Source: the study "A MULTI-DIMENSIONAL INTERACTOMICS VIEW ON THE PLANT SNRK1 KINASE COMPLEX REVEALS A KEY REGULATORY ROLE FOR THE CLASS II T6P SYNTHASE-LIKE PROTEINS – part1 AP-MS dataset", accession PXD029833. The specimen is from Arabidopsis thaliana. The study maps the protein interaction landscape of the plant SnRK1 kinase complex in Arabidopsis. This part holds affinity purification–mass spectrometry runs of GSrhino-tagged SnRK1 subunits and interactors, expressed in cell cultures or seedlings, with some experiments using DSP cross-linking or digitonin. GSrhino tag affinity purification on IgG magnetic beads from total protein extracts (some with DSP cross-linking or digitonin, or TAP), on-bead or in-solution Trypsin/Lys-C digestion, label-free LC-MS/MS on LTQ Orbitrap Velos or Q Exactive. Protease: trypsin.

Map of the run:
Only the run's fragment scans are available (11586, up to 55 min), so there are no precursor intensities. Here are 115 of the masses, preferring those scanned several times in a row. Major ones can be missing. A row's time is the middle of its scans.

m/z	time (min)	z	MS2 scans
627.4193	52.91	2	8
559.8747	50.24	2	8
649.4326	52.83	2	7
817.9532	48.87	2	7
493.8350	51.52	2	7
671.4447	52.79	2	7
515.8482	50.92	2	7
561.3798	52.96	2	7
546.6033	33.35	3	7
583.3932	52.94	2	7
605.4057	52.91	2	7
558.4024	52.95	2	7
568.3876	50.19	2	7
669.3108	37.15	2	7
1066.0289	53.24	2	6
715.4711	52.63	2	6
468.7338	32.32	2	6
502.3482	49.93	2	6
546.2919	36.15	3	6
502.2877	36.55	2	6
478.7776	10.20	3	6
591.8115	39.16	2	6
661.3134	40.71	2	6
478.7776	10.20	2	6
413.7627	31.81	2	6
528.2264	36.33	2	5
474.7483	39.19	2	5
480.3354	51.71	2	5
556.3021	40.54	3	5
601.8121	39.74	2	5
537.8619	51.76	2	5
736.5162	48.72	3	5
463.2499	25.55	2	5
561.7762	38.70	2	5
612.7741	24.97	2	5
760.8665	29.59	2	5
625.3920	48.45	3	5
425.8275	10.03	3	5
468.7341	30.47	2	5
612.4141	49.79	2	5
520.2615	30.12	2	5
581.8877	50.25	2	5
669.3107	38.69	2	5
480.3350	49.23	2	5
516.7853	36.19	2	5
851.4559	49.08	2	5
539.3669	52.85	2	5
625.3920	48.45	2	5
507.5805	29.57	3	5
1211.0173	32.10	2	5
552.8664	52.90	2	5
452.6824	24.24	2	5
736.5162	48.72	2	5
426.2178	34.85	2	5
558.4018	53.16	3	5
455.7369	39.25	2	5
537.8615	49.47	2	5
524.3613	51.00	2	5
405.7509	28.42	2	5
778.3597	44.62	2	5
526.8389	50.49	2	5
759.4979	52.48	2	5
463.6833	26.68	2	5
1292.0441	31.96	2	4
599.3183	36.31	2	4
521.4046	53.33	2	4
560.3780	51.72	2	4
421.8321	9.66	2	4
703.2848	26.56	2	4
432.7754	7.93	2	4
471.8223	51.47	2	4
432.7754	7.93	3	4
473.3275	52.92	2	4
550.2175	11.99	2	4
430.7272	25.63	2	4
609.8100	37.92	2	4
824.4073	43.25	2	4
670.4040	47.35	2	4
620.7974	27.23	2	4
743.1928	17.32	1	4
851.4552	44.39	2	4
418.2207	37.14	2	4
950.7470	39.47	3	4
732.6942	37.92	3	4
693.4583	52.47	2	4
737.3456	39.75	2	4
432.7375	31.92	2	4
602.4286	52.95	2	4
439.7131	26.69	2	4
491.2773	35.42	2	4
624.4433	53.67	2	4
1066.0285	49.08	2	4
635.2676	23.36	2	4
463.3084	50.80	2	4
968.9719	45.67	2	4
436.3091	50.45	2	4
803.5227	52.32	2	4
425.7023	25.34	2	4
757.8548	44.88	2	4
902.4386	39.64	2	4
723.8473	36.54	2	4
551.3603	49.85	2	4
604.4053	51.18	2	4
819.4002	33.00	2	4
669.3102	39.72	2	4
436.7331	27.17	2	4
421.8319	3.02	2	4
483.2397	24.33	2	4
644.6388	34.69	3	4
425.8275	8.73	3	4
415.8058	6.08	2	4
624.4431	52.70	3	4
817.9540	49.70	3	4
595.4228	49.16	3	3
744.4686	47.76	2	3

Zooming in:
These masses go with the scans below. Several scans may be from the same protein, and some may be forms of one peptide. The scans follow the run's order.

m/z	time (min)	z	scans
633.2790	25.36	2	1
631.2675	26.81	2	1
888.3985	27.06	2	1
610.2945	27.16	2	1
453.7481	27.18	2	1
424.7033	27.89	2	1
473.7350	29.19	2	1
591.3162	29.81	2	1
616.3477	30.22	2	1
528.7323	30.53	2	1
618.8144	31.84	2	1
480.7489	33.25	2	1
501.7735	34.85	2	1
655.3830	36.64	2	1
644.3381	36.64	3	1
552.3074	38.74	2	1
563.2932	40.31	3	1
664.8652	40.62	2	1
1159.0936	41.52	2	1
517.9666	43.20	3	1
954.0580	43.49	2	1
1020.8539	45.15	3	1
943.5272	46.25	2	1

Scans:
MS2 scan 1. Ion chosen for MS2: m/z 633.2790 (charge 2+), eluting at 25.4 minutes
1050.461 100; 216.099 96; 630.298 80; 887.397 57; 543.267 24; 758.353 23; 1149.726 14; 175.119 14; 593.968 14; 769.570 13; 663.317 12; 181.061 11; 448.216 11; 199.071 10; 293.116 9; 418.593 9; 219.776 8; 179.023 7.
Peptide: SQYEQSGSSHR 99%
Protein: Uncharacterized protein F14P22.230 (F14P22.230, Q9M2F3)
Interpreted peaks:
1050.461 100 (y9+); 216.099 96 (b2+); 630.298 80 (y6+); 887.397 57 (y8+); 543.267 24 (y5+); 758.353 23 (y7+); 1149.726 14 (n/a); 175.119 14 (y1+); 593.968 14 (n/a); 769.570 13 (n/a); 663.317 12 (n/a); 181.061 11 (n/a); 448.216 11 (n/a); 199.071 10 (b2-NH3+); 293.116 9 (int YE); 418.593 9 (n/a); 219.776 8 (n/a); 179.023 7 (n/a).

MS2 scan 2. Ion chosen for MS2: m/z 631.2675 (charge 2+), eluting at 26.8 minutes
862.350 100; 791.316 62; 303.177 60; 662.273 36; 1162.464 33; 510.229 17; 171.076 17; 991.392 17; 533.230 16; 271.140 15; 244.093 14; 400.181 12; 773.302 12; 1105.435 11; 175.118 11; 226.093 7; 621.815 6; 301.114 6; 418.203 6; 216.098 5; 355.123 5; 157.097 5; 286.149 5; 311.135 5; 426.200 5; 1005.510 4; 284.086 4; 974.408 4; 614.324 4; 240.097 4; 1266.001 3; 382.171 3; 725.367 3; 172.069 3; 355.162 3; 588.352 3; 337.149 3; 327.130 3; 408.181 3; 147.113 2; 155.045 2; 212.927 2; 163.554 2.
Peptide: VGNEAEEDDQR 99%
Protein: Sister chromatid cohesion protein PDS5 homolog E (PDS5E, Q9S9P0)
Interpreted peaks:
862.350 100 (y7+); 791.316 62 (y6+); 303.177 60 (y2+); 662.273 36 (y5+); 1162.464 33 (y10+); 510.229 17 (n/a); 171.076 17 (n/a); 991.392 17 (y8+); 533.230 16 (y4+); 271.140 15 (b3+); 244.093 14 (int NE); 400.181 12 (b4+); 773.302 12 (y6-H2O+); 1105.435 11 (y9+); 175.118 11 (y1+); 226.093 7 (n/a); 621.815 6 (n/a); 301.114 6 (int GNE); 418.203 6 (y3+); 216.098 5 (int NE-CO); 355.123 5 (n/a); 157.097 5 (b2+); 286.149 5 (y2-NH3+); 311.135 5 (n/a); 426.200 5 (n/a); 1005.510 4 (n/a); 284.086 4 (n/a); 974.408 4 (n/a); 614.324 4 (n/a); 240.097 4 (n/a); 1266.001 3 (n/a); 382.171 3 (b4-H2O+); 725.367 3 (n/a); 172.069 3 (n/a); 355.162 3 (n/a); 588.352 3 (n/a); 337.149 3 (n/a); 327.130 3 (n/a); 408.181 3 (n/a); 147.113 2 (n/a); 155.045 2 (n/a); 212.927 2 (n/a); 163.554 2 (n/a).

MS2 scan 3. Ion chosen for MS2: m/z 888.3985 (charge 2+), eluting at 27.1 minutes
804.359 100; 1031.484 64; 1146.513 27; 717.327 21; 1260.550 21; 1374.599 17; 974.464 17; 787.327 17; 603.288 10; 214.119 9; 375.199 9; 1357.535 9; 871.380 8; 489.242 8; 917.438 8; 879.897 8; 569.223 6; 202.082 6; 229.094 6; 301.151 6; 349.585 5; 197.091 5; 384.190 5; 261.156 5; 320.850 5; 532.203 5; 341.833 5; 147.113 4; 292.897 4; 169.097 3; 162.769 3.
Peptide: VNSTNNDGGISNNNNNK 99%
Protein: hypothetical protein (AT9943_LOCUS11762, A0A7G2EKI9)
Interpreted peaks:
804.359 100 (y7+); 1031.484 64 (y10+); 1146.513 27 (y11+); 717.327 21 (y6+); 1260.550 21 (y12+); 1374.599 17 (y13+); 974.464 17 (y9+); 787.327 17 (y7-NH3+); 603.288 10 (y5+); 214.119 9 (b2+); 375.199 9 (y3+); 1357.535 9 (n/a); 871.380 8 (n/a); 489.242 8 (y4+); 917.438 8 (y8+); 879.897 8 (n/a); 569.223 6 (n/a); 202.082 6 (int NS); 229.094 6 (int NN); 301.151 6 (b3+); 349.585 5 (n/a); 197.091 5 (b2-NH3+); 384.190 5 (b4-H2O+); 261.156 5 (y2+); 320.850 5 (n/a); 532.203 5 (n/a); 341.833 5 (n/a); 147.113 4 (y1+); 292.897 4 (n/a); 169.097 3 (n/a); 162.769 3 (n/a).

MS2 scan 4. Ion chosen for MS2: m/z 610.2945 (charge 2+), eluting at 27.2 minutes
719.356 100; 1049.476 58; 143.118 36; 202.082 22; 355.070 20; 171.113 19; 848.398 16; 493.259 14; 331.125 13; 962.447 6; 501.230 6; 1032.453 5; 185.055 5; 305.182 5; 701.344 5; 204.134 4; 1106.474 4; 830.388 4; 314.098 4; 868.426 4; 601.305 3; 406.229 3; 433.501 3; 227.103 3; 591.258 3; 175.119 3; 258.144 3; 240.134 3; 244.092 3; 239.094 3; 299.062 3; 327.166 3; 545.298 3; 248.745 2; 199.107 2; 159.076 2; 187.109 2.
Peptide: AVSNEPESTTGK 99%
Protein: Sister chromatid cohesion protein PDS5 homolog E (PDS5E, Q9S9P0)
Interpreted peaks:
719.356 100 (y7+); 1049.476 58 (y10+); 143.118 36 (a2+); 202.082 22 (int SN); 355.070 20 (n/a); 171.113 19 (b2+); 848.398 16 (y8+); 493.259 14 (y5+); 331.125 13 (int SNE); 962.447 6 (y9+); 501.230 6 (b5+); 1032.453 5 (y10-NH3+); 185.055 5 (n/a); 305.182 5 (y3+); 701.344 5 (y7-H2O+); 204.134 4 (y2+); 1106.474 4 (n/a); 830.388 4 (y8-H2O+); 314.098 4 (n/a); 868.426 4 (n/a); 601.305 3 (n/a); 406.229 3 (y4+); 433.501 3 (n/a); 227.103 3 (int EP); 591.258 3 (n/a); 175.119 3 (n/a); 258.144 3 (b3+); 240.134 3 (b3-H2O+); 244.092 3 (int NE); 239.094 3 (n/a); 299.062 3 (n/a); 327.166 3 (n/a); 545.298 3 (n/a); 248.745 2 (n/a); 199.107 2 (int EP-CO); 159.076 2 (int TG); 187.109 2 (y2-NH3+).

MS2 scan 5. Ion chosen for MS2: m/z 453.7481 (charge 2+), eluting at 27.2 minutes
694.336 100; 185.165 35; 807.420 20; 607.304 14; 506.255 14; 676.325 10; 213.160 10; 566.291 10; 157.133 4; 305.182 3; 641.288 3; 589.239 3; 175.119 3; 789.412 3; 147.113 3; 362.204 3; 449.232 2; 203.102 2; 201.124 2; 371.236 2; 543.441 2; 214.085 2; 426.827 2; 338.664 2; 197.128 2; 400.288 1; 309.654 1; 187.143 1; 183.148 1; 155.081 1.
Peptide: VLSTGSGGTK 50% / VISTGSGGTK 50%
Protein: Homeobox-leucine zipper protein HDG6 (HDG6, Q9FVI6)
Interpreted peaks for the leading candidate:
694.336 100 (y8+); 185.165 35 (a2+); 807.420 20 (y9+); 607.304 14 (y7+); 506.255 14 (y6+); 676.325 10 (y8-H2O+); 213.160 10 (b2+); 566.291 10 (n/a); 157.133 4 (n/a); 305.182 3 (y3+); 641.288 3 (n/a); 589.239 3 (n/a); 175.119 3 (n/a); 789.412 3 (y9-H2O+); 147.113 3 (y1+); 362.204 3 (y4+); 449.232 2 (y5+); 203.102 2 (n/a); 201.124 2 (int LS); 371.236 2 (n/a); 543.441 2 (n/a); 214.085 2 (n/a); 426.827 2 (n/a); 338.664 2 (y8-H2O++); 197.128 2 (n/a); 400.288 1 (n/a); 309.654 1 (n/a); 187.143 1 (n/a); 183.148 1 (n/a); 155.081 1 (n/a).

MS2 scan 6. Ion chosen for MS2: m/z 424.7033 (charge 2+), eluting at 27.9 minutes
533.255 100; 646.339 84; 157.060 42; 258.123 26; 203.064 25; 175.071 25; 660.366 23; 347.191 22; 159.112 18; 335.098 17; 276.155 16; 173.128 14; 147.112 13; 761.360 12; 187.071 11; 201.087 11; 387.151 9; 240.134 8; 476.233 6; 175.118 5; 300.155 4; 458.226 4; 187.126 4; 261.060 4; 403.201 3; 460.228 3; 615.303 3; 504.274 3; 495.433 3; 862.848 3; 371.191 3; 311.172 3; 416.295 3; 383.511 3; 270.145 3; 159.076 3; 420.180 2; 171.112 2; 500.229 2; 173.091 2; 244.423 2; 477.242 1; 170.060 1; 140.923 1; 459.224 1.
Peptide: SDLGEAEK 99%
Protein: Xylulose 5-phosphate/phosphate translocator, chloroplastic (XPT, Q9LF61)
Interpreted peaks:
533.255 100 (y5+); 646.339 84 (y6+); 157.060 42 (n/a); 258.123 26 (y5-H2O++); 203.064 25 (b2+); 175.071 25 (a2+); 660.366 23 (n/a); 347.191 22 (y3+); 159.112 18 (n/a); 335.098 17 (n/a); 276.155 16 (y2+); 173.128 14 (n/a); 147.112 13 (y1+); 761.360 12 (y7+); 187.071 11 (int GE); 201.087 11 (int EA); 387.151 9 (int GEAE); 240.134 8 (n/a); 476.233 6 (y4+); 175.118 5 (n/a); 300.155 4 (int LGE); 458.226 4 (y4-H2O+); 187.126 4 (n/a); 261.060 4 (n/a); 403.201 3 (n/a); 460.228 3 (n/a); 615.303 3 (n/a); 504.274 3 (n/a); 495.433 3 (n/a); 862.848 3 (n/a); 371.191 3 (int LGEA); 311.172 3 (n/a); 416.295 3 (n/a); 383.511 3 (n/a); 270.145 3 (n/a); 159.076 3 (int GE-CO); 420.180 2 (n/a); 171.112 2 (int LG); 500.229 2 (n/a); 173.091 2 (int EA-CO); 244.423 2 (n/a); 477.242 1 (n/a); 170.060 1 (n/a); 140.923 1 (n/a); 459.224 1 (n/a).

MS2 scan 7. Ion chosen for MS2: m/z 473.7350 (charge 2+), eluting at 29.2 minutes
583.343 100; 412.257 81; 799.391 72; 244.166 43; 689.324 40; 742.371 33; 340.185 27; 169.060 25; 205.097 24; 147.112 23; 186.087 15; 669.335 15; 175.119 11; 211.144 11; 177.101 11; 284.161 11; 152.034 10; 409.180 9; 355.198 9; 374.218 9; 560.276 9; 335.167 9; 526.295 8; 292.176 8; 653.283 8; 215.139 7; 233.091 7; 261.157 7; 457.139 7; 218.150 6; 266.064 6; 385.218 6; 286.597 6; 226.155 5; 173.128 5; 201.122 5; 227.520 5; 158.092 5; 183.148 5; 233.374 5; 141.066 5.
Peptide: FGSENPPAK 99%
Protein: Proline-rich cell wall protein-like (At5g53330, Q8LG11)
Interpreted peaks:
583.343 100 (n/a); 412.257 81 (y4+); 799.391 72 (y8+); 244.166 43 (n/a); 689.324 40 (n/a); 742.371 33 (y7+); 340.185 27 (n/a); 169.060 25 (n/a); 205.097 24 (b2+); 147.112 23 (y1+); 186.087 15 (n/a); 669.335 15 (n/a); 175.119 11 (n/a); 211.144 11 (n/a); 177.101 11 (a2+); 284.161 11 (n/a); 152.034 10 (n/a); 409.180 9 (n/a); 355.198 9 (n/a); 374.218 9 (n/a); 560.276 9 (n/a); 335.167 9 (n/a); 526.295 8 (y5+); 292.176 8 (n/a); 653.283 8 (n/a); 215.139 7 (n/a); 233.091 7 (n/a); 261.157 7 (n/a); 457.139 7 (n/a); 218.150 6 (y2+); 266.064 6 (n/a); 385.218 6 (n/a); 286.597 6 (n/a); 226.155 5 (n/a); 173.128 5 (n/a); 201.122 5 (y2-NH3+); 227.520 5 (n/a); 158.092 5 (n/a); 183.148 5 (n/a); 233.374 5 (n/a); 141.066 5 (n/a).

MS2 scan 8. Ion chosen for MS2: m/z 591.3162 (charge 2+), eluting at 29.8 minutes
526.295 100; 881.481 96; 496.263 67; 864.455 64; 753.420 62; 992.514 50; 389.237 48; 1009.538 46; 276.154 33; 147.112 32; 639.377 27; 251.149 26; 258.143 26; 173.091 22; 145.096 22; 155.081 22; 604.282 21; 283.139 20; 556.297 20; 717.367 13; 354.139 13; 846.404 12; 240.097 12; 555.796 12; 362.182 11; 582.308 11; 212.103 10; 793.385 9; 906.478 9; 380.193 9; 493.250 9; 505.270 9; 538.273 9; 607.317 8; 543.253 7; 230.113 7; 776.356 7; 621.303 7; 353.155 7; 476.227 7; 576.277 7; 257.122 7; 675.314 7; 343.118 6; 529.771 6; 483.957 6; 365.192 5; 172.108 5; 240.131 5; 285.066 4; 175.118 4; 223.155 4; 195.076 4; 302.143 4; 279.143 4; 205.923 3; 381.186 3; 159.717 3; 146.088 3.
Peptide: ATQQNIHLEK 99%
Protein: Vacuolar-sorting protein BRO1 (BRO1, F4HXZ1)
Interpreted peaks:
526.295 100 (y4+); 881.481 96 (y7+); 496.263 67 (y8-H2O++); 864.455 64 (y7-NH3+); 753.420 62 (y6+); 992.514 50 (y8-NH3+); 389.237 48 (y3+); 1009.538 46 (y8+); 276.154 33 (y2+); 147.112 32 (y1+); 639.377 27 (y5+); 251.149 26 (int IH); 258.143 26 (y2-H2O+); 173.091 22 (b2+); 145.096 22 (a2+); 155.081 22 (b2-H2O+); 604.282 21 (n/a); 283.139 20 (b3-H2O+); 556.297 20 (n/a); 717.367 13 (n/a); 354.139 13 (n/a); 846.404 12 (n/a); 240.097 12 (n/a); 555.796 12 (y9++); 362.182 11 (int HLE-H2O); 582.308 11 (p-H2O++); 212.103 10 (int TQ-H2O); 793.385 9 (b7+); 906.478 9 (b8+); 380.193 9 (int HLE); 493.250 9 (int QNIH); 505.270 9 (y8++); 538.273 9 (n/a); 607.317 8 (n/a); 543.253 7 (b5+); 230.113 7 (int TQ); 776.356 7 (b7-NH3+); 621.303 7 (n/a); 353.155 7 (n/a); 476.227 7 (n/a); 576.277 7 (n/a); 257.122 7 (int QQ); 675.314 7 (n/a); 343.118 6 (n/a); 529.771 6 (n/a); 483.957 6 (n/a); 365.192 5 (int NIH); 172.108 5 (n/a); 240.131 5 (n/a); 285.066 4 (n/a); 175.118 4 (n/a); 223.155 4 (int IH-CO); 195.076 4 (n/a); 302.143 4 (n/a); 279.143 4 (n/a); 205.923 3 (n/a); 381.186 3 (n/a); 159.717 3 (n/a); 146.088 3 (n/a).

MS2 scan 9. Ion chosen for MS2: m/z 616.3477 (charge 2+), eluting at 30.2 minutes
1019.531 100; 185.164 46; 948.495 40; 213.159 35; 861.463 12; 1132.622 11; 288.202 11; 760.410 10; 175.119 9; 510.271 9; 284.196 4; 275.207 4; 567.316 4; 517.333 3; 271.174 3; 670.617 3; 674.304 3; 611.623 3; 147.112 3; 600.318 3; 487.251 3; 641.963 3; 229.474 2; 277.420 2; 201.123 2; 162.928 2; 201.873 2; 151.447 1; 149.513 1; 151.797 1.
Peptide: VLASTNEELKK 99%
Protein: Kinesin-like protein KIN-5C (KIN5C, P82266)
Interpreted peaks:
1019.531 100 (y9+); 185.164 46 (a2+); 948.495 40 (y8+); 213.159 35 (b2+); 861.463 12 (y7+); 1132.622 11 (y10+); 288.202 11 (n/a); 760.410 10 (y6+); 175.119 9 (n/a); 510.271 9 (y9++); 284.196 4 (b3+); 275.207 4 (y2+); 567.316 4 (n/a); 517.333 3 (y4+); 271.174 3 (n/a); 670.617 3 (n/a); 674.304 3 (n/a); 611.623 3 (n/a); 147.112 3 (y1+); 600.318 3 (n/a); 487.251 3 (n/a); 641.963 3 (n/a); 229.474 2 (n/a); 277.420 2 (n/a); 201.123 2 (n/a); 162.928 2 (n/a); 201.873 2 (n/a); 151.447 1 (n/a); 149.513 1 (n/a); 151.797 1 (n/a).

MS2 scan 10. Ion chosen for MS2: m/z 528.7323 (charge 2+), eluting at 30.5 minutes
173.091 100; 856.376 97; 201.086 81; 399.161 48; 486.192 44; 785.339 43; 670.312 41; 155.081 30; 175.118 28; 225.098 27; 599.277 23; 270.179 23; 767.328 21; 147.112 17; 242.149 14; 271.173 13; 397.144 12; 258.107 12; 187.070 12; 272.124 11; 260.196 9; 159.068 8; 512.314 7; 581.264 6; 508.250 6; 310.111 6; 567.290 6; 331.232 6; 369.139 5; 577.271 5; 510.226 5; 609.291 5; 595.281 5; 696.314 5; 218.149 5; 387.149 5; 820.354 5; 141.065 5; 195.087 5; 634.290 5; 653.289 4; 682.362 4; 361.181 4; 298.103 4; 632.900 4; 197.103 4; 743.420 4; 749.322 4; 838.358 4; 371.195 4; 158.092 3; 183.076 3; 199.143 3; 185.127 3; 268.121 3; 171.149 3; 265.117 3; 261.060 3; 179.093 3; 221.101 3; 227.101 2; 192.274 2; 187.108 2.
Peptide: AEADALSHGDA 99%
Protein: hypothetical protein (At1g13690, A0A178WKP3)
Interpreted peaks:
173.091 100 (a2+); 856.376 97 (y9+); 201.086 81 (b2+); 399.161 48 (y4+); 486.192 44 (y5+); 785.339 43 (y8+); 670.312 41 (y7+); 155.081 30 (n/a); 175.118 28 (n/a); 225.098 27 (int SH); 599.277 23 (y6+); 270.179 23 (n/a); 767.328 21 (y8-H2O+); 147.112 17 (n/a); 242.149 14 (n/a); 271.173 13 (n/a); 397.144 12 (int SHGD); 258.107 12 (int ADA); 187.070 12 (y2-H2O+); 272.124 11 (b3+); 260.196 9 (n/a); 159.068 8 (n/a); 512.314 7 (n/a); 581.264 6 (y6-H2O+); 508.250 6 (n/a); 310.111 6 (int HGD); 567.290 6 (n/a); 331.232 6 (n/a); 369.139 5 (b4-H2O+); 577.271 5 (n/a); 510.226 5 (n/a); 609.291 5 (n/a); 595.281 5 (n/a); 696.314 5 (n/a); 218.149 5 (n/a); 387.149 5 (b4+); 820.354 5 (n/a); 141.065 5 (n/a); 195.087 5 (int HG); 634.290 5 (n/a); 653.289 4 (n/a); 682.362 4 (n/a); 361.181 4 (n/a); 298.103 4 (n/a); 632.900 4 (n/a); 197.103 4 (int SH-CO); 743.420 4 (n/a); 749.322 4 (n/a); 838.358 4 (y9-H2O+); 371.195 4 (n/a); 158.092 3 (n/a); 183.076 3 (b2-H2O+); 199.143 3 (n/a); 185.127 3 (int AL); 268.121 3 (n/a); 171.149 3 (n/a); 265.117 3 (n/a); 261.060 3 (n/a); 179.093 3 (n/a); 221.101 3 (n/a); 227.101 2 (n/a); 192.274 2 (n/a); 187.108 2 (n/a).

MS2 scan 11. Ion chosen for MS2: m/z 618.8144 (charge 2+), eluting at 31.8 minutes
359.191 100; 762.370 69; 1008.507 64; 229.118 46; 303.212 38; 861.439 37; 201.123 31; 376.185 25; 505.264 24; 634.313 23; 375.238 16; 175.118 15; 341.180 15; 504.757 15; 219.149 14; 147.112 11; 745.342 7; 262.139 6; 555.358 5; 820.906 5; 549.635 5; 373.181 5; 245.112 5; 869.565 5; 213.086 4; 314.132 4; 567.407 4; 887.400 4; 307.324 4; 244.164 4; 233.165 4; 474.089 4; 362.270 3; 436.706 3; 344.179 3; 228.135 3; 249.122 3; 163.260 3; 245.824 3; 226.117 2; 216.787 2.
Peptide: VEFVQESDKR 99%
Protein: DEAD-box ATP-dependent RNA helicase 11 (RH11, Q8LA13)
Interpreted peaks:
359.191 100 (n/a); 762.370 69 (y6+); 1008.507 64 (y8+); 229.118 46 (b2+); 303.212 38 (y2+); 861.439 37 (y7+); 201.123 31 (a2+); 376.185 25 (b3+); 505.264 24 (n/a); 634.313 23 (y5+); 375.238 16 (n/a); 175.118 15 (y1+); 341.180 15 (n/a); 504.757 15 (y8++); 219.149 14 (n/a); 147.112 11 (n/a); 745.342 7 (y6-NH3+); 262.139 6 (n/a); 555.358 5 (n/a); 820.906 5 (n/a); 549.635 5 (n/a); 373.181 5 (n/a); 245.112 5 (n/a); 869.565 5 (n/a); 213.086 4 (n/a); 314.132 4 (n/a); 567.407 4 (n/a); 887.400 4 (n/a); 307.324 4 (n/a); 244.164 4 (n/a); 233.165 4 (n/a); 474.089 4 (n/a); 362.270 3 (n/a); 436.706 3 (n/a); 344.179 3 (n/a); 228.135 3 (int VQ); 249.122 3 (n/a); 163.260 3 (n/a); 245.824 3 (n/a); 226.117 2 (n/a); 216.787 2 (n/a).

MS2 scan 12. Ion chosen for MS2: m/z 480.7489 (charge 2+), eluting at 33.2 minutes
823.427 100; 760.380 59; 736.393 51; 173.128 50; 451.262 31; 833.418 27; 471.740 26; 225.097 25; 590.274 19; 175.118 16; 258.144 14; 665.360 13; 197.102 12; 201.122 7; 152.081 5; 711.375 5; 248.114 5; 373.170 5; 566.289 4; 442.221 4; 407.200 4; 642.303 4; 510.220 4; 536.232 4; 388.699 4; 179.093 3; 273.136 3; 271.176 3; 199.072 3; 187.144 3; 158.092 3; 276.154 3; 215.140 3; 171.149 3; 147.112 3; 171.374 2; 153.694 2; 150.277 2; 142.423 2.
Peptide: HSAVDYIR 99%
Protein: CCR4-NOT transcription complex subunit 11 (AN1_LOCUS22628, A0A654G253)
Interpreted peaks:
823.427 100 (y7+); 760.380 59 (n/a); 736.393 51 (y6+); 173.128 50 (n/a); 451.262 31 (y3+); 833.418 27 (n/a); 471.740 26 (p-H2O++); 225.097 25 (b2+); 590.274 19 (n/a); 175.118 16 (y1+); 258.144 14 (int SAV); 665.360 13 (y5+); 197.102 12 (a2+); 201.122 7 (n/a); 152.081 5 (n/a); 711.375 5 (n/a); 248.114 5 (n/a); 373.170 5 (int SAVD); 566.289 4 (y4+); 442.221 4 (n/a); 407.200 4 (n/a); 642.303 4 (n/a); 510.220 4 (n/a); 536.232 4 (n/a); 388.699 4 (n/a); 179.093 3 (n/a); 273.136 3 (n/a); 271.176 3 (y2-NH3+); 199.072 3 (n/a); 187.144 3 (n/a); 158.092 3 (y1-NH3+); 276.154 3 (n/a); 215.140 3 (n/a); 171.149 3 (n/a); 147.112 3 (n/a); 171.374 2 (n/a); 153.694 2 (n/a); 150.277 2 (n/a); 142.423 2 (n/a).

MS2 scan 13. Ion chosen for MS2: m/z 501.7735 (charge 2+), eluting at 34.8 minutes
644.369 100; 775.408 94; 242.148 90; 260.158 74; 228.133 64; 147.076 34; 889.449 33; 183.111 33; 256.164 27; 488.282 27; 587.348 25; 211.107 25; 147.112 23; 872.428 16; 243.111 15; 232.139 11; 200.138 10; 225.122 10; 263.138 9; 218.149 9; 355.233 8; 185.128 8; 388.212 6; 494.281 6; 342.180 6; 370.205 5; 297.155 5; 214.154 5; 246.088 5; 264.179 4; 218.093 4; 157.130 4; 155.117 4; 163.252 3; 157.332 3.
Peptide: LNMGVNQVK 99%
Protein: Homeobox-leucine zipper protein HDG6 (HDG6, Q9FVI6)
Interpreted peaks:
644.369 100 (y6+); 775.408 94 (y7+); 242.148 90 (n/a); 260.158 74 (n/a); 228.133 64 (b2+); 147.076 34 (n/a); 889.449 33 (y8+); 183.111 33 (n/a); 256.164 27 (n/a); 488.282 27 (y4+); 587.348 25 (y5+); 211.107 25 (b2-NH3+); 147.112 23 (y1+); 872.428 16 (y8-NH3+); 243.111 15 (n/a); 232.139 11 (n/a); 200.138 10 (a2+); 225.122 10 (n/a); 263.138 9 (n/a); 218.149 9 (n/a); 355.233 8 (n/a); 185.128 8 (n/a); 388.212 6 (y7++); 494.281 6 (n/a); 342.180 6 (n/a); 370.205 5 (n/a); 297.155 5 (n/a); 214.154 5 (n/a); 246.088 5 (int NM); 264.179 4 (n/a); 218.093 4 (int NM-CO); 157.130 4 (n/a); 155.117 4 (n/a); 163.252 3 (n/a); 157.332 3 (n/a).

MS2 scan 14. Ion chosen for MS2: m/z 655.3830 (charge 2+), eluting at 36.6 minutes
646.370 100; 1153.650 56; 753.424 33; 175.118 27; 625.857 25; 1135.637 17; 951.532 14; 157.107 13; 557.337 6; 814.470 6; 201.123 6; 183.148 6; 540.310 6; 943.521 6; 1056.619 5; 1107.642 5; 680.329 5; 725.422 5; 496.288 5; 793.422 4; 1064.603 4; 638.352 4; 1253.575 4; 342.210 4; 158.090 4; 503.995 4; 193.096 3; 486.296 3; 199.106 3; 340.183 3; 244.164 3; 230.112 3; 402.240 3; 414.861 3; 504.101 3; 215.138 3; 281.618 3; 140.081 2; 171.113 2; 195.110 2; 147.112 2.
Peptide: RPIESAVPTLAR 99%
Protein: Vacuolar-sorting protein BRO1 (BRO1, F4HXZ1)
Interpreted peaks:
646.370 100 (p-H2O++); 1153.650 56 (y11+); 753.424 33 (b7+); 175.118 27 (y1+); 625.857 25 (n/a); 1135.637 17 (b11+); 951.532 14 (b9+); 157.107 13 (y1-H2O+); 557.337 6 (y5+); 814.470 6 (y8+); 201.123 6 (n/a); 183.148 6 (n/a); 540.310 6 (y5-NH3+); 943.521 6 (y9+); 1056.619 5 (y10+); 1107.642 5 (a11+); 680.329 5 (n/a); 725.422 5 (a7+); 496.288 5 (b4+); 793.422 4 (n/a); 1064.603 4 (b10+); 638.352 4 (n/a); 1253.575 4 (n/a); 342.210 4 (y3-NH3+); 158.090 4 (y1-NH3+); 503.995 4 (n/a); 193.096 3 (n/a); 486.296 3 (n/a); 199.106 3 (int PT); 340.183 3 (int PIE); 244.164 3 (n/a); 230.112 3 (n/a); 402.240 3 (n/a); 414.861 3 (n/a); 504.101 3 (n/a); 215.138 3 (int TL); 281.618 3 (n/a); 140.081 2 (n/a); 171.113 2 (int AV); 195.110 2 (n/a); 147.112 2 (n/a).

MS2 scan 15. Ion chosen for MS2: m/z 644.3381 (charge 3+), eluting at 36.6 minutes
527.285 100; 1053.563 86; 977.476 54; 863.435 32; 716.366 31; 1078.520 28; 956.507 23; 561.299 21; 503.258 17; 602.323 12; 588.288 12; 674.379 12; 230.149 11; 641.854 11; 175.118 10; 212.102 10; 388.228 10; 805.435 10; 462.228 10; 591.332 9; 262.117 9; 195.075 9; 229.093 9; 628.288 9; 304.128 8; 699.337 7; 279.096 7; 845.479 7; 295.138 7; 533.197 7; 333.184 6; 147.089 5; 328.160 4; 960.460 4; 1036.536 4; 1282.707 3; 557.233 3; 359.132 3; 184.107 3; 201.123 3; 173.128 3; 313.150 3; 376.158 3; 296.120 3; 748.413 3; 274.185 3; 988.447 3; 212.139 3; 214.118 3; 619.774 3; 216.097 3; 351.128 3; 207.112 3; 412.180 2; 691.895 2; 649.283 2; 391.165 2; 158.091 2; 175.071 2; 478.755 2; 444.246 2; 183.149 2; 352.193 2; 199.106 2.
Peptide: SSFNNVTKPPGQIVEASR 99%
Protein: Homeobox-leucine zipper protein HDG6 (HDG6, Q9FVI6)
Interpreted peaks:
527.285 100 (y10++); 1053.563 86 (y10+); 977.476 54 (n/a); 863.435 32 (n/a); 716.366 31 (n/a); 1078.520 28 (n/a); 956.507 23 (y9+); 561.299 21 (y5+); 503.258 17 (n/a); 602.323 12 (n/a); 588.288 12 (n/a); 674.379 12 (y6+); 230.149 11 (int TK); 641.854 11 (y12++); 175.118 10 (y1+); 212.102 10 (n/a); 388.228 10 (n/a); 805.435 10 (y15++); 462.228 10 (y4+); 591.332 9 (y11++); 262.117 9 (int FN); 195.075 9 (n/a); 229.093 9 (int NN); 628.288 9 (n/a); 304.128 8 (b3-H2O+); 699.337 7 (n/a); 279.096 7 (n/a); 845.479 7 (n/a); 295.138 7 (n/a); 533.197 7 (b5-NH3+); 333.184 6 (y3+); 147.089 5 (n/a); 328.160 4 (int NNV); 960.460 4 (n/a); 1036.536 4 (y10-NH3+); 1282.707 3 (y12+); 557.233 3 (n/a); 359.132 3 (n/a); 184.107 3 (n/a); 201.123 3 (int VT); 173.128 3 (int VT-CO); 313.150 3 (n/a); 376.158 3 (int FNN); 296.120 3 (n/a); 748.413 3 (y14++); 274.185 3 (n/a); 988.447 3 (n/a); 212.139 3 (int TK-H2O); 214.118 3 (int NV); 619.774 3 (n/a); 216.097 3 (n/a); 351.128 3 (n/a); 207.112 3 (n/a); 412.180 2 (n/a); 691.895 2 (n/a); 649.283 2 (b6+); 391.165 2 (n/a); 158.091 2 (y1-NH3+); 175.071 2 (b2+); 478.755 2 (y9++); 444.246 2 (n/a); 183.149 2 (n/a); 352.193 2 (n/a); 199.106 2 (n/a).

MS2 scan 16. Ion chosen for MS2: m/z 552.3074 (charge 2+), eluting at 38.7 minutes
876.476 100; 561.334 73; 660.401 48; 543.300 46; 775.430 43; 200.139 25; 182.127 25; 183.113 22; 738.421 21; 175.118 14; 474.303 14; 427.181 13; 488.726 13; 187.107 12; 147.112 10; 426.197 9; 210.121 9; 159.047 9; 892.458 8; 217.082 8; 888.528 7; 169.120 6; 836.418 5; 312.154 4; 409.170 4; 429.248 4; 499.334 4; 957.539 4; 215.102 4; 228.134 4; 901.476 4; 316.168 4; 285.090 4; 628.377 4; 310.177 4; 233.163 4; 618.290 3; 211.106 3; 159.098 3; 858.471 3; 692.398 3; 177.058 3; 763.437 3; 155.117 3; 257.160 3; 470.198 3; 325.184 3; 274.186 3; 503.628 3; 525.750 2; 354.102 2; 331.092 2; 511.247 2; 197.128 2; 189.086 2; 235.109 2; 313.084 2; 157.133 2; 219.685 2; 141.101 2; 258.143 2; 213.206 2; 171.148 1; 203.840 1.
Peptide: QVTDVSSLVR 99%
Protein: Kinesin-like protein KIN-5C (KIN5C, P82266)
Interpreted peaks:
876.476 100 (y8+); 561.334 73 (y5+); 660.401 48 (y6+); 543.300 46 (p-H2O++); 775.430 43 (y7+); 200.139 25 (a2+); 182.127 25 (n/a); 183.113 22 (n/a); 738.421 21 (n/a); 175.118 14 (y1+); 474.303 14 (y4+); 427.181 13 (b4-NH3+); 488.726 13 (n/a); 187.107 12 (int VS); 147.112 10 (n/a); 426.197 9 (b4-H2O+); 210.121 9 (b2-H2O+); 159.047 9 (n/a); 892.458 8 (n/a); 217.082 8 (int TD); 888.528 7 (n/a); 169.120 6 (n/a); 836.418 5 (n/a); 312.154 4 (b3-NH3+); 409.170 4 (n/a); 429.248 4 (n/a); 499.334 4 (n/a); 957.539 4 (y9-H2O+); 215.102 4 (int DV); 228.134 4 (b2+); 901.476 4 (n/a); 316.168 4 (n/a); 285.090 4 (n/a); 628.377 4 (n/a); 310.177 4 (n/a); 233.163 4 (n/a); 618.290 3 (n/a); 211.106 3 (b2-NH3+); 159.098 3 (n/a); 858.471 3 (y8-H2O+); 692.398 3 (n/a); 177.058 3 (n/a); 763.437 3 (n/a); 155.117 3 (n/a); 257.160 3 (y2-NH3+); 470.198 3 (n/a); 325.184 3 (n/a); 274.186 3 (y2+); 503.628 3 (n/a); 525.750 2 (n/a); 354.102 2 (n/a); 331.092 2 (n/a); 511.247 2 (n/a); 197.128 2 (n/a); 189.086 2 (int TD-CO); 235.109 2 (n/a); 313.084 2 (n/a); 157.133 2 (n/a); 219.685 2 (n/a); 141.101 2 (n/a); 258.143 2 (n/a); 213.206 2 (n/a); 171.148 1 (n/a); 203.840 1 (n/a).

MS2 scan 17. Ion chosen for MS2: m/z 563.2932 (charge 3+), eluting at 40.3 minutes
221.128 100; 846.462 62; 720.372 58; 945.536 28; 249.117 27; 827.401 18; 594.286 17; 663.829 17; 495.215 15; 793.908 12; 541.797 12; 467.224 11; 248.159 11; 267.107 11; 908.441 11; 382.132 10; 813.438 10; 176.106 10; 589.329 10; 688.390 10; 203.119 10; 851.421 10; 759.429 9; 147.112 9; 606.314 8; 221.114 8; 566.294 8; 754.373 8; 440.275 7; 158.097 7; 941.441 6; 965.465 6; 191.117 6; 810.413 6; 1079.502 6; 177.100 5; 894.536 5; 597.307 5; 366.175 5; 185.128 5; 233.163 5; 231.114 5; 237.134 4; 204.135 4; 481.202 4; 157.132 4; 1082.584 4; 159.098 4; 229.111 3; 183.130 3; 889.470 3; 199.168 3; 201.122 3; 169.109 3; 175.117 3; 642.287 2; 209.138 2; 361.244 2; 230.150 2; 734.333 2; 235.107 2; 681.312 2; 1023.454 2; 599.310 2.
Peptide: TFLDEHVSAVNNLTK 99%
Protein: Kinesin-like protein KIN-5C (KIN5C, P82266)
Interpreted peaks:
221.128 100 (a2+); 846.462 62 (y8+); 720.372 58 (y13++); 945.536 28 (y9+); 249.117 27 (b2+); 827.401 18 (n/a); 594.286 17 (n/a); 663.829 17 (y12++); 495.215 15 (int LDEH); 793.908 12 (y14++); 541.797 12 (y10++); 467.224 11 (n/a); 248.159 11 (y2+); 267.107 11 (int EH); 908.441 11 (n/a); 382.132 10 (int DEH); 813.438 10 (n/a); 176.106 10 (n/a); 589.329 10 (y5+); 688.390 10 (y6+); 203.119 10 (n/a); 851.421 10 (n/a); 759.429 9 (y7+); 147.112 9 (y1+); 606.314 8 (y11++); 221.114 8 (n/a); 566.294 8 (n/a); 754.373 8 (n/a); 440.275 7 (n/a); 158.097 7 (n/a); 941.441 6 (n/a); 965.465 6 (n/a); 191.117 6 (n/a); 810.413 6 (n/a); 1079.502 6 (n/a); 177.100 5 (n/a); 894.536 5 (n/a); 597.307 5 (y11-H2O++); 366.175 5 (int EHV); 185.128 5 (n/a); 233.163 5 (n/a); 231.114 5 (b2-H2O+); 237.134 4 (int HV); 204.135 4 (n/a); 481.202 4 (int DEHV); 157.132 4 (n/a); 1082.584 4 (y10+); 159.098 4 (n/a); 229.111 3 (n/a); 183.130 3 (n/a); 889.470 3 (n/a); 199.168 3 (n/a); 201.122 3 (n/a); 169.109 3 (n/a); 175.117 3 (n/a); 642.287 2 (n/a); 209.138 2 (int HV-CO); 361.244 2 (y3+); 230.150 2 (y2-H2O+); 734.333 2 (n/a); 235.107 2 (n/a); 681.312 2 (n/a); 1023.454 2 (n/a); 599.310 2 (n/a).

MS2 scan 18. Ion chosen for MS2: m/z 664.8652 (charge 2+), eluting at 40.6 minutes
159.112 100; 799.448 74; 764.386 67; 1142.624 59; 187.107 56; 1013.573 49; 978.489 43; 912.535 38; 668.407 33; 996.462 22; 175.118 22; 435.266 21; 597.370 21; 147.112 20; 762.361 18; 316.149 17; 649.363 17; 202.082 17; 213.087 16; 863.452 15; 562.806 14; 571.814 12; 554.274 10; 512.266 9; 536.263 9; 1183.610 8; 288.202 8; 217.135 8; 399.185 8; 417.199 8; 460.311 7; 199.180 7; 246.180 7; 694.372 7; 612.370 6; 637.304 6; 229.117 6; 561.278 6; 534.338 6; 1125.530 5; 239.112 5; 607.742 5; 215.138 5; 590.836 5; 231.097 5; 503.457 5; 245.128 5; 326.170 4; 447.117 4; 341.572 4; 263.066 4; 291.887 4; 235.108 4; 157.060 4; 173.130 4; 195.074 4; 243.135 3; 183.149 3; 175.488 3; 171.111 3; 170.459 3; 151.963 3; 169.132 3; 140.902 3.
Peptide: SVETLMAHTIVK 99%
Protein: Homeobox-leucine zipper protein HDG6 (HDG6, Q9FVI6)
Interpreted peaks:
159.112 100 (a2+); 799.448 74 (y7+); 764.386 67 (n/a); 1142.624 59 (y10+); 187.107 56 (b2+); 1013.573 49 (y9+); 978.489 43 (n/a); 912.535 38 (y8+); 668.407 33 (y6+); 996.462 22 (n/a); 175.118 22 (n/a); 435.266 21 (n/a); 597.370 21 (y5+); 147.112 20 (y1+); 762.361 18 (n/a); 316.149 17 (b3+); 649.363 17 (n/a); 202.082 17 (n/a); 213.087 16 (int ET-H2O); 863.452 15 (n/a); 562.806 14 (y10-H2O++); 571.814 12 (y10++); 554.274 10 (n/a); 512.266 9 (b5-H2O+); 536.263 9 (n/a); 1183.610 8 (n/a); 288.202 8 (n/a); 217.135 8 (n/a); 399.185 8 (b4-H2O+); 417.199 8 (b4+); 460.311 7 (y4+); 199.180 7 (n/a); 246.180 7 (y2+); 694.372 7 (n/a); 612.370 6 (n/a); 637.304 6 (n/a); 229.117 6 (int VE); 561.278 6 (n/a); 534.338 6 (n/a); 1125.530 5 (n/a); 239.112 5 (int HT); 607.742 5 (n/a); 215.138 5 (int TL); 590.836 5 (n/a); 231.097 5 (int ET); 503.457 5 (n/a); 245.128 5 (n/a); 326.170 4 (n/a); 447.117 4 (n/a); 341.572 4 (n/a); 263.066 4 (n/a); 291.887 4 (n/a); 235.108 4 (n/a); 157.060 4 (n/a); 173.130 4 (n/a); 195.074 4 (n/a); 243.135 3 (n/a); 183.149 3 (n/a); 175.488 3 (n/a); 171.111 3 (n/a); 170.459 3 (n/a); 151.963 3 (n/a); 169.132 3 (n/a); 140.902 3 (n/a).

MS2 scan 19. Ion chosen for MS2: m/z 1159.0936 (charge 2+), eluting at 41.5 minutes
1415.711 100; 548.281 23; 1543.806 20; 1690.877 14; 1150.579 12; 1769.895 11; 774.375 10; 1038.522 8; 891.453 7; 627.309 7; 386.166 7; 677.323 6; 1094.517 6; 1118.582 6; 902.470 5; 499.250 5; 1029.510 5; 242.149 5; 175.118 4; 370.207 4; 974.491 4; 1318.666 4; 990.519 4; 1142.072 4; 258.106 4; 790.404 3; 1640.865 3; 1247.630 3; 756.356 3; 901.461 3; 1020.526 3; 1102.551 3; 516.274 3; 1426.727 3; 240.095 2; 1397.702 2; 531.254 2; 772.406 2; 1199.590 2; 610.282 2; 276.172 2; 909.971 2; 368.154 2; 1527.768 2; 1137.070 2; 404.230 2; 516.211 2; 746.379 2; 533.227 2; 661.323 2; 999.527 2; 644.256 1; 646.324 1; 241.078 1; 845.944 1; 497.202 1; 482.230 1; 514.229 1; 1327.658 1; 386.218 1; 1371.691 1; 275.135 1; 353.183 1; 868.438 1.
Peptide: LQQEQFKPAEQVTLEPFER 99%
Protein: rRNA 2'-O-methyltransferase fibrillarin 1 (FIB1, Q9FEF8) (or a close relative)
Interpreted peaks:
1415.711 100 (y12+); 548.281 23 (y4+); 1543.806 20 (y13+); 1690.877 14 (y14+); 1150.579 12 (p-NH3++); 1769.895 11 (b15+); 774.375 10 (b6+); 1038.522 8 (y17++); 891.453 7 (y7+); 627.309 7 (b5+); 386.166 7 (int QQE); 677.323 6 (y5+); 1094.517 6 (n/a); 1118.582 6 (y9+); 902.470 5 (b7+); 499.250 5 (b4+); 1029.510 5 (y17-H2O++); 242.149 5 (b2+); 175.118 4 (y1+); 370.207 4 (b3+); 974.491 4 (y16++); 1318.666 4 (y11+); 990.519 4 (y8+); 1142.072 4 (n/a); 258.106 4 (int QE); 790.404 3 (y6+); 1640.865 3 (b14+); 1247.630 3 (y10+); 756.356 3 (b6-H2O+); 901.461 3 (y15-NH3++); 1020.526 3 (n/a); 1102.551 3 (y18++); 516.274 3 (n/a); 1426.727 3 (b12+); 240.095 2 (int QE-H2O); 1397.702 2 (y12-H2O+); 531.254 2 (y4-NH3+); 772.406 2 (y13++); 1199.590 2 (b10+); 610.282 2 (b5-NH3+); 276.172 2 (int FK); 909.971 2 (y15++); 368.154 2 (int QQE-H2O); 1527.768 2 (b13+); 1137.070 2 (n/a); 404.230 2 (int QFK); 516.211 2 (n/a); 746.379 2 (a6+); 533.227 2 (n/a); 661.323 2 (n/a); 999.527 2 (b8+); 644.256 1 (n/a); 646.324 1 (n/a); 241.078 1 (n/a); 845.944 1 (y14++); 497.202 1 (n/a); 482.230 1 (n/a); 514.229 1 (n/a); 1327.658 1 (b11+); 386.218 1 (n/a); 1371.691 1 (n/a); 275.135 1 (n/a); 353.183 1 (b3-NH3+); 868.438 1 (n/a).

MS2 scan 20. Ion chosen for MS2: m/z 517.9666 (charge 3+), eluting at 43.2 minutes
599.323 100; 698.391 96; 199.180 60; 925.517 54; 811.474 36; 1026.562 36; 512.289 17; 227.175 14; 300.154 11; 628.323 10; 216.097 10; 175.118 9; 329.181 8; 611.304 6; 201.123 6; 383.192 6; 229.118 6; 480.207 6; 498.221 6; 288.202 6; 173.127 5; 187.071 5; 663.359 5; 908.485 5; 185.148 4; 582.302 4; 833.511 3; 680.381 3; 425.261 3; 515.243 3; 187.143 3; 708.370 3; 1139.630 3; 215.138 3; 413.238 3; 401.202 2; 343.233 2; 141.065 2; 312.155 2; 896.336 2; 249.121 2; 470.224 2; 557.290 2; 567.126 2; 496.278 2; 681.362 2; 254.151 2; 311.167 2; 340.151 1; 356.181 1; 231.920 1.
Peptide: LIADLTNLVSSHIR 99%
Protein: Kinesin-like protein KIN-5C (KIN5C, P82266)
Interpreted peaks:
599.323 100 (y5+); 698.391 96 (y6+); 199.180 60 (a2+); 925.517 54 (y8+); 811.474 36 (y7+); 1026.562 36 (y9+); 512.289 17 (y4+); 227.175 14 (b2+); 300.154 11 (int IAD); 628.323 10 (n/a); 216.097 10 (int TN); 175.118 9 (y1+); 329.181 8 (int LTN); 611.304 6 (n/a); 201.123 6 (int DL-CO); 383.192 6 (n/a); 229.118 6 (int DL); 480.207 6 (n/a); 498.221 6 (n/a); 288.202 6 (y2+); 173.127 5 (n/a); 187.071 5 (int AD); 663.359 5 (y12++); 908.485 5 (y8-NH3+); 185.148 4 (n/a); 582.302 4 (y5-NH3+); 833.511 3 (n/a); 680.381 3 (y6-H2O+); 425.261 3 (y3+); 515.243 3 (n/a); 187.143 3 (int LT-CO); 708.370 3 (n/a); 1139.630 3 (n/a); 215.138 3 (int LT); 413.238 3 (b4+); 401.202 2 (int ADLT); 343.233 2 (n/a); 141.065 2 (n/a); 312.155 2 (n/a); 896.336 2 (n/a); 249.121 2 (n/a); 470.224 2 (n/a); 557.290 2 (n/a); 567.126 2 (n/a); 496.278 2 (n/a); 681.362 2 (y6-NH3+); 254.151 2 (n/a); 311.167 2 (int LTN-H2O); 340.151 1 (n/a); 356.181 1 (n/a); 231.920 1 (n/a).

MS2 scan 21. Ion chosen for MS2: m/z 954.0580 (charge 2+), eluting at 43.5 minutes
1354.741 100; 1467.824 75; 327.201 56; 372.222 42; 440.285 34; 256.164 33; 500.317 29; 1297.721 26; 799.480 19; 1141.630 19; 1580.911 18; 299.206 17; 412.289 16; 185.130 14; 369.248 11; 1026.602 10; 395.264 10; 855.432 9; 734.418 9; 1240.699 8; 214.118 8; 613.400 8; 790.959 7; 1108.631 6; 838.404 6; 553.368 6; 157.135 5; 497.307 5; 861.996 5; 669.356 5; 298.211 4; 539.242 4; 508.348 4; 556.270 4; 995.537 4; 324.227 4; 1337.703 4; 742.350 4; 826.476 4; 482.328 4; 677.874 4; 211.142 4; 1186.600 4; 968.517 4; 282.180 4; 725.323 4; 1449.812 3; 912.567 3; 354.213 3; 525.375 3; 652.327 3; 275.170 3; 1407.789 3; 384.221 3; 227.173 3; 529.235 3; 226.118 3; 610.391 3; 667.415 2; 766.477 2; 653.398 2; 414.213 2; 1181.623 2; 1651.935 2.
Peptide: LAAAILGGVDNIWIKPGAK 99%
Protein: rRNA 2'-O-methyltransferase fibrillarin 1 (FIB1, Q9FEF8) (or a close relative)
Interpreted peaks:
1354.741 100 (y13+); 1467.824 75 (y14+); 327.201 56 (b4+); 372.222 42 (y4+); 440.285 34 (b5+); 256.164 33 (b3+); 500.317 29 (y5+); 1297.721 26 (y12+); 799.480 19 (y7+); 1141.630 19 (y10+); 1580.911 18 (y15+); 299.206 17 (a4+); 412.289 16 (a5+); 185.130 14 (b2+); 369.248 11 (int AAIL); 1026.602 10 (y9+); 395.264 10 (n/a); 855.432 9 (n/a); 734.418 9 (y14++); 1240.699 8 (y11+); 214.118 8 (int AAA); 613.400 8 (y6+); 790.959 7 (y15++); 1108.631 6 (b12+); 838.404 6 (n/a); 553.368 6 (b6+); 157.135 5 (a2+); 497.307 5 (n/a); 861.996 5 (y17++); 669.356 5 (y13-NH3++); 298.211 4 (int AIL); 539.242 4 (n/a); 508.348 4 (n/a); 556.270 4 (n/a); 995.537 4 (n/a); 324.227 4 (n/a); 1337.703 4 (n/a); 742.350 4 (n/a); 826.476 4 (y16++); 482.328 4 (n/a); 677.874 4 (y13++); 211.142 4 (n/a); 1186.600 4 (n/a); 968.517 4 (n/a); 282.180 4 (n/a); 725.323 4 (n/a); 1449.812 3 (y14-H2O+); 912.567 3 (y8+); 354.213 3 (y4-H2O+); 525.375 3 (a6+); 652.327 3 (n/a); 275.170 3 (y3+); 1407.789 3 (b14+); 384.221 3 (n/a); 227.173 3 (int IL); 529.235 3 (int DNIW); 226.118 3 (int PGA); 610.391 3 (b7+); 667.415 2 (b8+); 766.477 2 (b9+); 653.398 2 (n/a); 414.213 2 (int NIW); 1181.623 2 (n/a); 1651.935 2 (y16+).

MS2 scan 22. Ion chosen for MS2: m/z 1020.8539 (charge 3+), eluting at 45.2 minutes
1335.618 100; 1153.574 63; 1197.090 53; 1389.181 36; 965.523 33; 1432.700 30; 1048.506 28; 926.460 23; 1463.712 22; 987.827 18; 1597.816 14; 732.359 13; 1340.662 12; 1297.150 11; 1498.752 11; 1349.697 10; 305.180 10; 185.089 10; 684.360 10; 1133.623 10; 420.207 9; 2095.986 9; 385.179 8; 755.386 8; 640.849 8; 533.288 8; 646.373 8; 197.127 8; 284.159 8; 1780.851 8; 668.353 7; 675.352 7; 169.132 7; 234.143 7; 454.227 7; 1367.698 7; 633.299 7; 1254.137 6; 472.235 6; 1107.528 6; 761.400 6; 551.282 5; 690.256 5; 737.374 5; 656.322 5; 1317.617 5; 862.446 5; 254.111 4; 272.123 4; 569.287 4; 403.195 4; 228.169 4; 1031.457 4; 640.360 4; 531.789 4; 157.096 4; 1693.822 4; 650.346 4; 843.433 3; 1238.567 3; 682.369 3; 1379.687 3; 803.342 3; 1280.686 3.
Peptide: VPSPSSLSPLPAFSMVKPMNMTDILDASK 95% / PVSPSSLSPLPAFSMVKPMNMTDILDASK 5%
Protein: Vacuolar-sorting protein BRO1 (BRO1, F4HXZ1)
Interpreted peaks for the leading candidate:
1335.618 100 (y12+); 1153.574 63 (y21++); 1197.090 53 (y22++); 1389.181 36 (y26++); 965.523 33 (b10+); 1432.700 30 (y27++); 1048.506 28 (y19++); 926.460 23 (y26+++); 1463.712 22 (y13+); 987.827 18 (y28+++); 1597.816 14 (b16+); 732.359 13 (y13++); 1340.662 12 (y25++); 1297.150 11 (y24++); 1498.752 11 (b15+); 1349.697 10 (b14-H2O+); 305.180 10 (y3+); 185.089 10 (int PS); 684.360 10 (n/a); 1133.623 10 (n/a); 420.207 9 (y4+); 2095.986 9 (n/a); 385.179 8 (n/a); 755.386 8 (b8+); 640.849 8 (n/a); 533.288 8 (y5+); 646.373 8 (y6+); 197.127 8 (b2+); 284.159 8 (b3+); 1780.851 8 (y16+); 668.353 7 (b7+); 675.352 7 (n/a); 169.132 7 (a2+); 234.143 7 (y2+); 454.227 7 (n/a); 1367.698 7 (b14+); 633.299 7 (int PAFSMV); 1254.137 6 (n/a); 472.235 6 (int PSSLS); 1107.528 6 (y10+); 761.400 6 (y7+); 551.282 5 (n/a); 690.256 5 (int PMNMTD); 737.374 5 (b8-H2O+); 656.322 5 (n/a); 1317.617 5 (y12-H2O+); 862.446 5 (y8+); 254.111 4 (int SPS-H2O); 272.123 4 (int SPS); 569.287 4 (int PSPSSL); 403.195 4 (int PAFS); 228.169 4 (int VK); 1031.457 4 (n/a); 640.360 4 (a7+); 531.789 4 (n/a); 157.096 4 (int PS-CO); 1693.822 4 (y15+); 650.346 4 (b7-H2O+); 843.433 3 (n/a); 1238.567 3 (y11+); 682.369 3 (n/a); 1379.687 3 (n/a); 803.342 3 (n/a); 1280.686 3 (b13+).

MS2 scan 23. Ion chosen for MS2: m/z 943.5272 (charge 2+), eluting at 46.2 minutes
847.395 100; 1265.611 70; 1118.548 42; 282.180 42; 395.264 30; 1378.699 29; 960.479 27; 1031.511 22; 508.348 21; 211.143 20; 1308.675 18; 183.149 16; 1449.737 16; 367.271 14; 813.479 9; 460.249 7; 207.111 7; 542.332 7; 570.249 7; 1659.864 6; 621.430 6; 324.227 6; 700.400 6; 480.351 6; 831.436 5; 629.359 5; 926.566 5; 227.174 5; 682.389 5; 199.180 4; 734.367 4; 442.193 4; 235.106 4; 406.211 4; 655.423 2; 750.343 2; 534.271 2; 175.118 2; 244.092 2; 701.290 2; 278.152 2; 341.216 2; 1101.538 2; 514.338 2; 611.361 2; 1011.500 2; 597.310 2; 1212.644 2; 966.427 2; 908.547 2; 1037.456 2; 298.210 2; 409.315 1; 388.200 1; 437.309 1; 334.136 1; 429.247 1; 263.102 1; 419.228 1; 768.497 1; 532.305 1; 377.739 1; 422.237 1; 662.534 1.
Peptide: LLPLAIFSALPSEQQMK 99%
Protein: Pre-mRNA-splicing factor ATP-dependent RNA helicase DEAH10 (RID1, F4IE66)
Interpreted peaks:
847.395 100 (y7+); 1265.611 70 (y11+); 1118.548 42 (y10+); 282.180 42 (int PLA); 395.264 30 (int LPLA); 1378.699 29 (y12+); 960.479 27 (y8+); 1031.511 22 (y9+); 508.348 21 (b5+); 211.143 20 (int LP); 1308.675 18 (n/a); 183.149 16 (int LP-CO); 1449.737 16 (y13+); 367.271 14 (n/a); 813.479 9 (n/a); 460.249 7 (n/a); 207.111 7 (n/a); 542.332 7 (int PLAIF); 570.249 7 (int PSEQQ); 1659.864 6 (y15+); 621.430 6 (b6+); 324.227 6 (b3+); 700.400 6 (n/a); 480.351 6 (a5+); 831.436 5 (n/a); 629.359 5 (int PLAIFS); 926.566 5 (b9+); 227.174 5 (b2+); 682.389 5 (n/a); 199.180 4 (a2+); 734.367 4 (n/a); 442.193 4 (int PSEQ); 235.106 4 (n/a); 406.211 4 (y3+); 655.423 2 (n/a); 750.343 2 (y6+); 534.271 2 (y4+); 175.118 2 (n/a); 244.092 2 (n/a); 701.290 2 (int PSEQQM); 278.152 2 (y2+); 341.216 2 (n/a); 1101.538 2 (n/a); 514.338 2 (n/a); 611.361 2 (n/a); 1011.500 2 (n/a); 597.310 2 (n/a); 1212.644 2 (n/a); 966.427 2 (n/a); 908.547 2 (b9-H2O+); 1037.456 2 (n/a); 298.210 2 (int LAI); 409.315 1 (a4+); 388.200 1 (y3-H2O+); 437.309 1 (b4+); 334.136 1 (n/a); 429.247 1 (n/a); 263.102 1 (n/a); 419.228 1 (int AIFS); 768.497 1 (b7+); 532.305 1 (n/a); 377.739 1 (n/a); 422.237 1 (n/a); 662.534 1 (n/a).
Apparently also in the isolation window: SFFDAAEEMTSSLFDIMGDHHPSTR, 3+, precursor 943.42. Ions: y1+ 175.118, b2+ 235.106, y4+ 460.249, y5+ 597.310, y6+ 734.367, y9+ 1037.456

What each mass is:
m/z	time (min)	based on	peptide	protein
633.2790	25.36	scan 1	SQYEQSGSSHR	F14P22.230
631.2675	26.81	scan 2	VGNEAEEDDQR	PDS5E
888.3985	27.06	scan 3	VNSTNNDGGISNNNNNK	hypothetical protein (A0A7G2EKI9)
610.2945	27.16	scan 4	AVSNEPESTTGK	PDS5E
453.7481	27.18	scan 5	VLSTGSGGTK (I or L uncertain)	HDG6
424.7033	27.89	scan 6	SDLGEAEK	XPT
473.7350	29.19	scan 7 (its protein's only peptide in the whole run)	FGSENPPAK	Proline-rich cell wall protein-like (Q8LG11) (rests on one peptide)
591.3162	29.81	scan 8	ATQQNIHLEK	BRO1
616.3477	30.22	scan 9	VLASTNEELKK	KIN5C
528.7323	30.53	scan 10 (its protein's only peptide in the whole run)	AEADALSHGDA	hypothetical protein (A0A178WKP3) (rests on one peptide)
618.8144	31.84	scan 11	VEFVQESDKR	RH11
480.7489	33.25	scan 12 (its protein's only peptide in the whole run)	HSAVDYIR	CCR4-NOT transcription complex subunit 11 (A0A654G253) (rests on one peptide)
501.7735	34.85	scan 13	LNMGVNQVK	HDG6
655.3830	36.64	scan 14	RPIESAVPTLAR	BRO1
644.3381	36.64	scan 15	SSFNNVTKPPGQIVEASR	HDG6
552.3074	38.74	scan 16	QVTDVSSLVR	KIN5C
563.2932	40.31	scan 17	TFLDEHVSAVNNLTK	KIN5C
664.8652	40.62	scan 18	SVETLMAHTIVK	HDG6
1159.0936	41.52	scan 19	LQQEQFKPAEQVTLEPFER	FIB1 (or a close relative)
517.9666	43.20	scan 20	LIADLTNLVSSHIR	KIN5C
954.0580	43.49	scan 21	LAAAILGGVDNIWIKPGAK	FIB1 (or a close relative)
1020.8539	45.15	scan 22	VPSPSSLSPLPAFSMVKPMNMTDILDASK	BRO1
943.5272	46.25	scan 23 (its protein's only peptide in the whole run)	LLPLAIFSALPSEQQMK	RID1 (rests on one peptide)

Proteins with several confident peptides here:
- Scans 2 and 4: 2 peptides of Sister chromatid cohesion protein PDS5 homolog E (PDS5E, Q9S9P0). These scans cover residues 699-710 and 957-967 of its 990 residues.
- Scans 5, 13, 15 and 18: 4 peptides of Homeobox-leucine zipper protein HDG6 (HDG6, Q9FVI6). These scans cover residues 77-85, 255-272, 310-319 and 666-677 of its 686 residues.
- Scans 8, 14 and 22: 3 peptides of Vacuolar-sorting protein BRO1 (BRO1, F4HXZ1). These scans cover residues 112-121, 334-362 and 538-549 of its 846 residues.
- Scans 9, 16, 17 and 20: 4 peptides of Kinesin-like protein KIN-5C (KIN5C, P82266). These scans cover residues 467-477, 736-749, 771-785 and 848-857 of its 1009 residues.
- Scans 19 and 21: 2 peptides of rRNA 2'-O-methyltransferase fibrillarin 1 (FIB1, Q9FEF8). These scans cover residues 128-146 and 270-288 of its 308 residues. Each could also come from a close relative.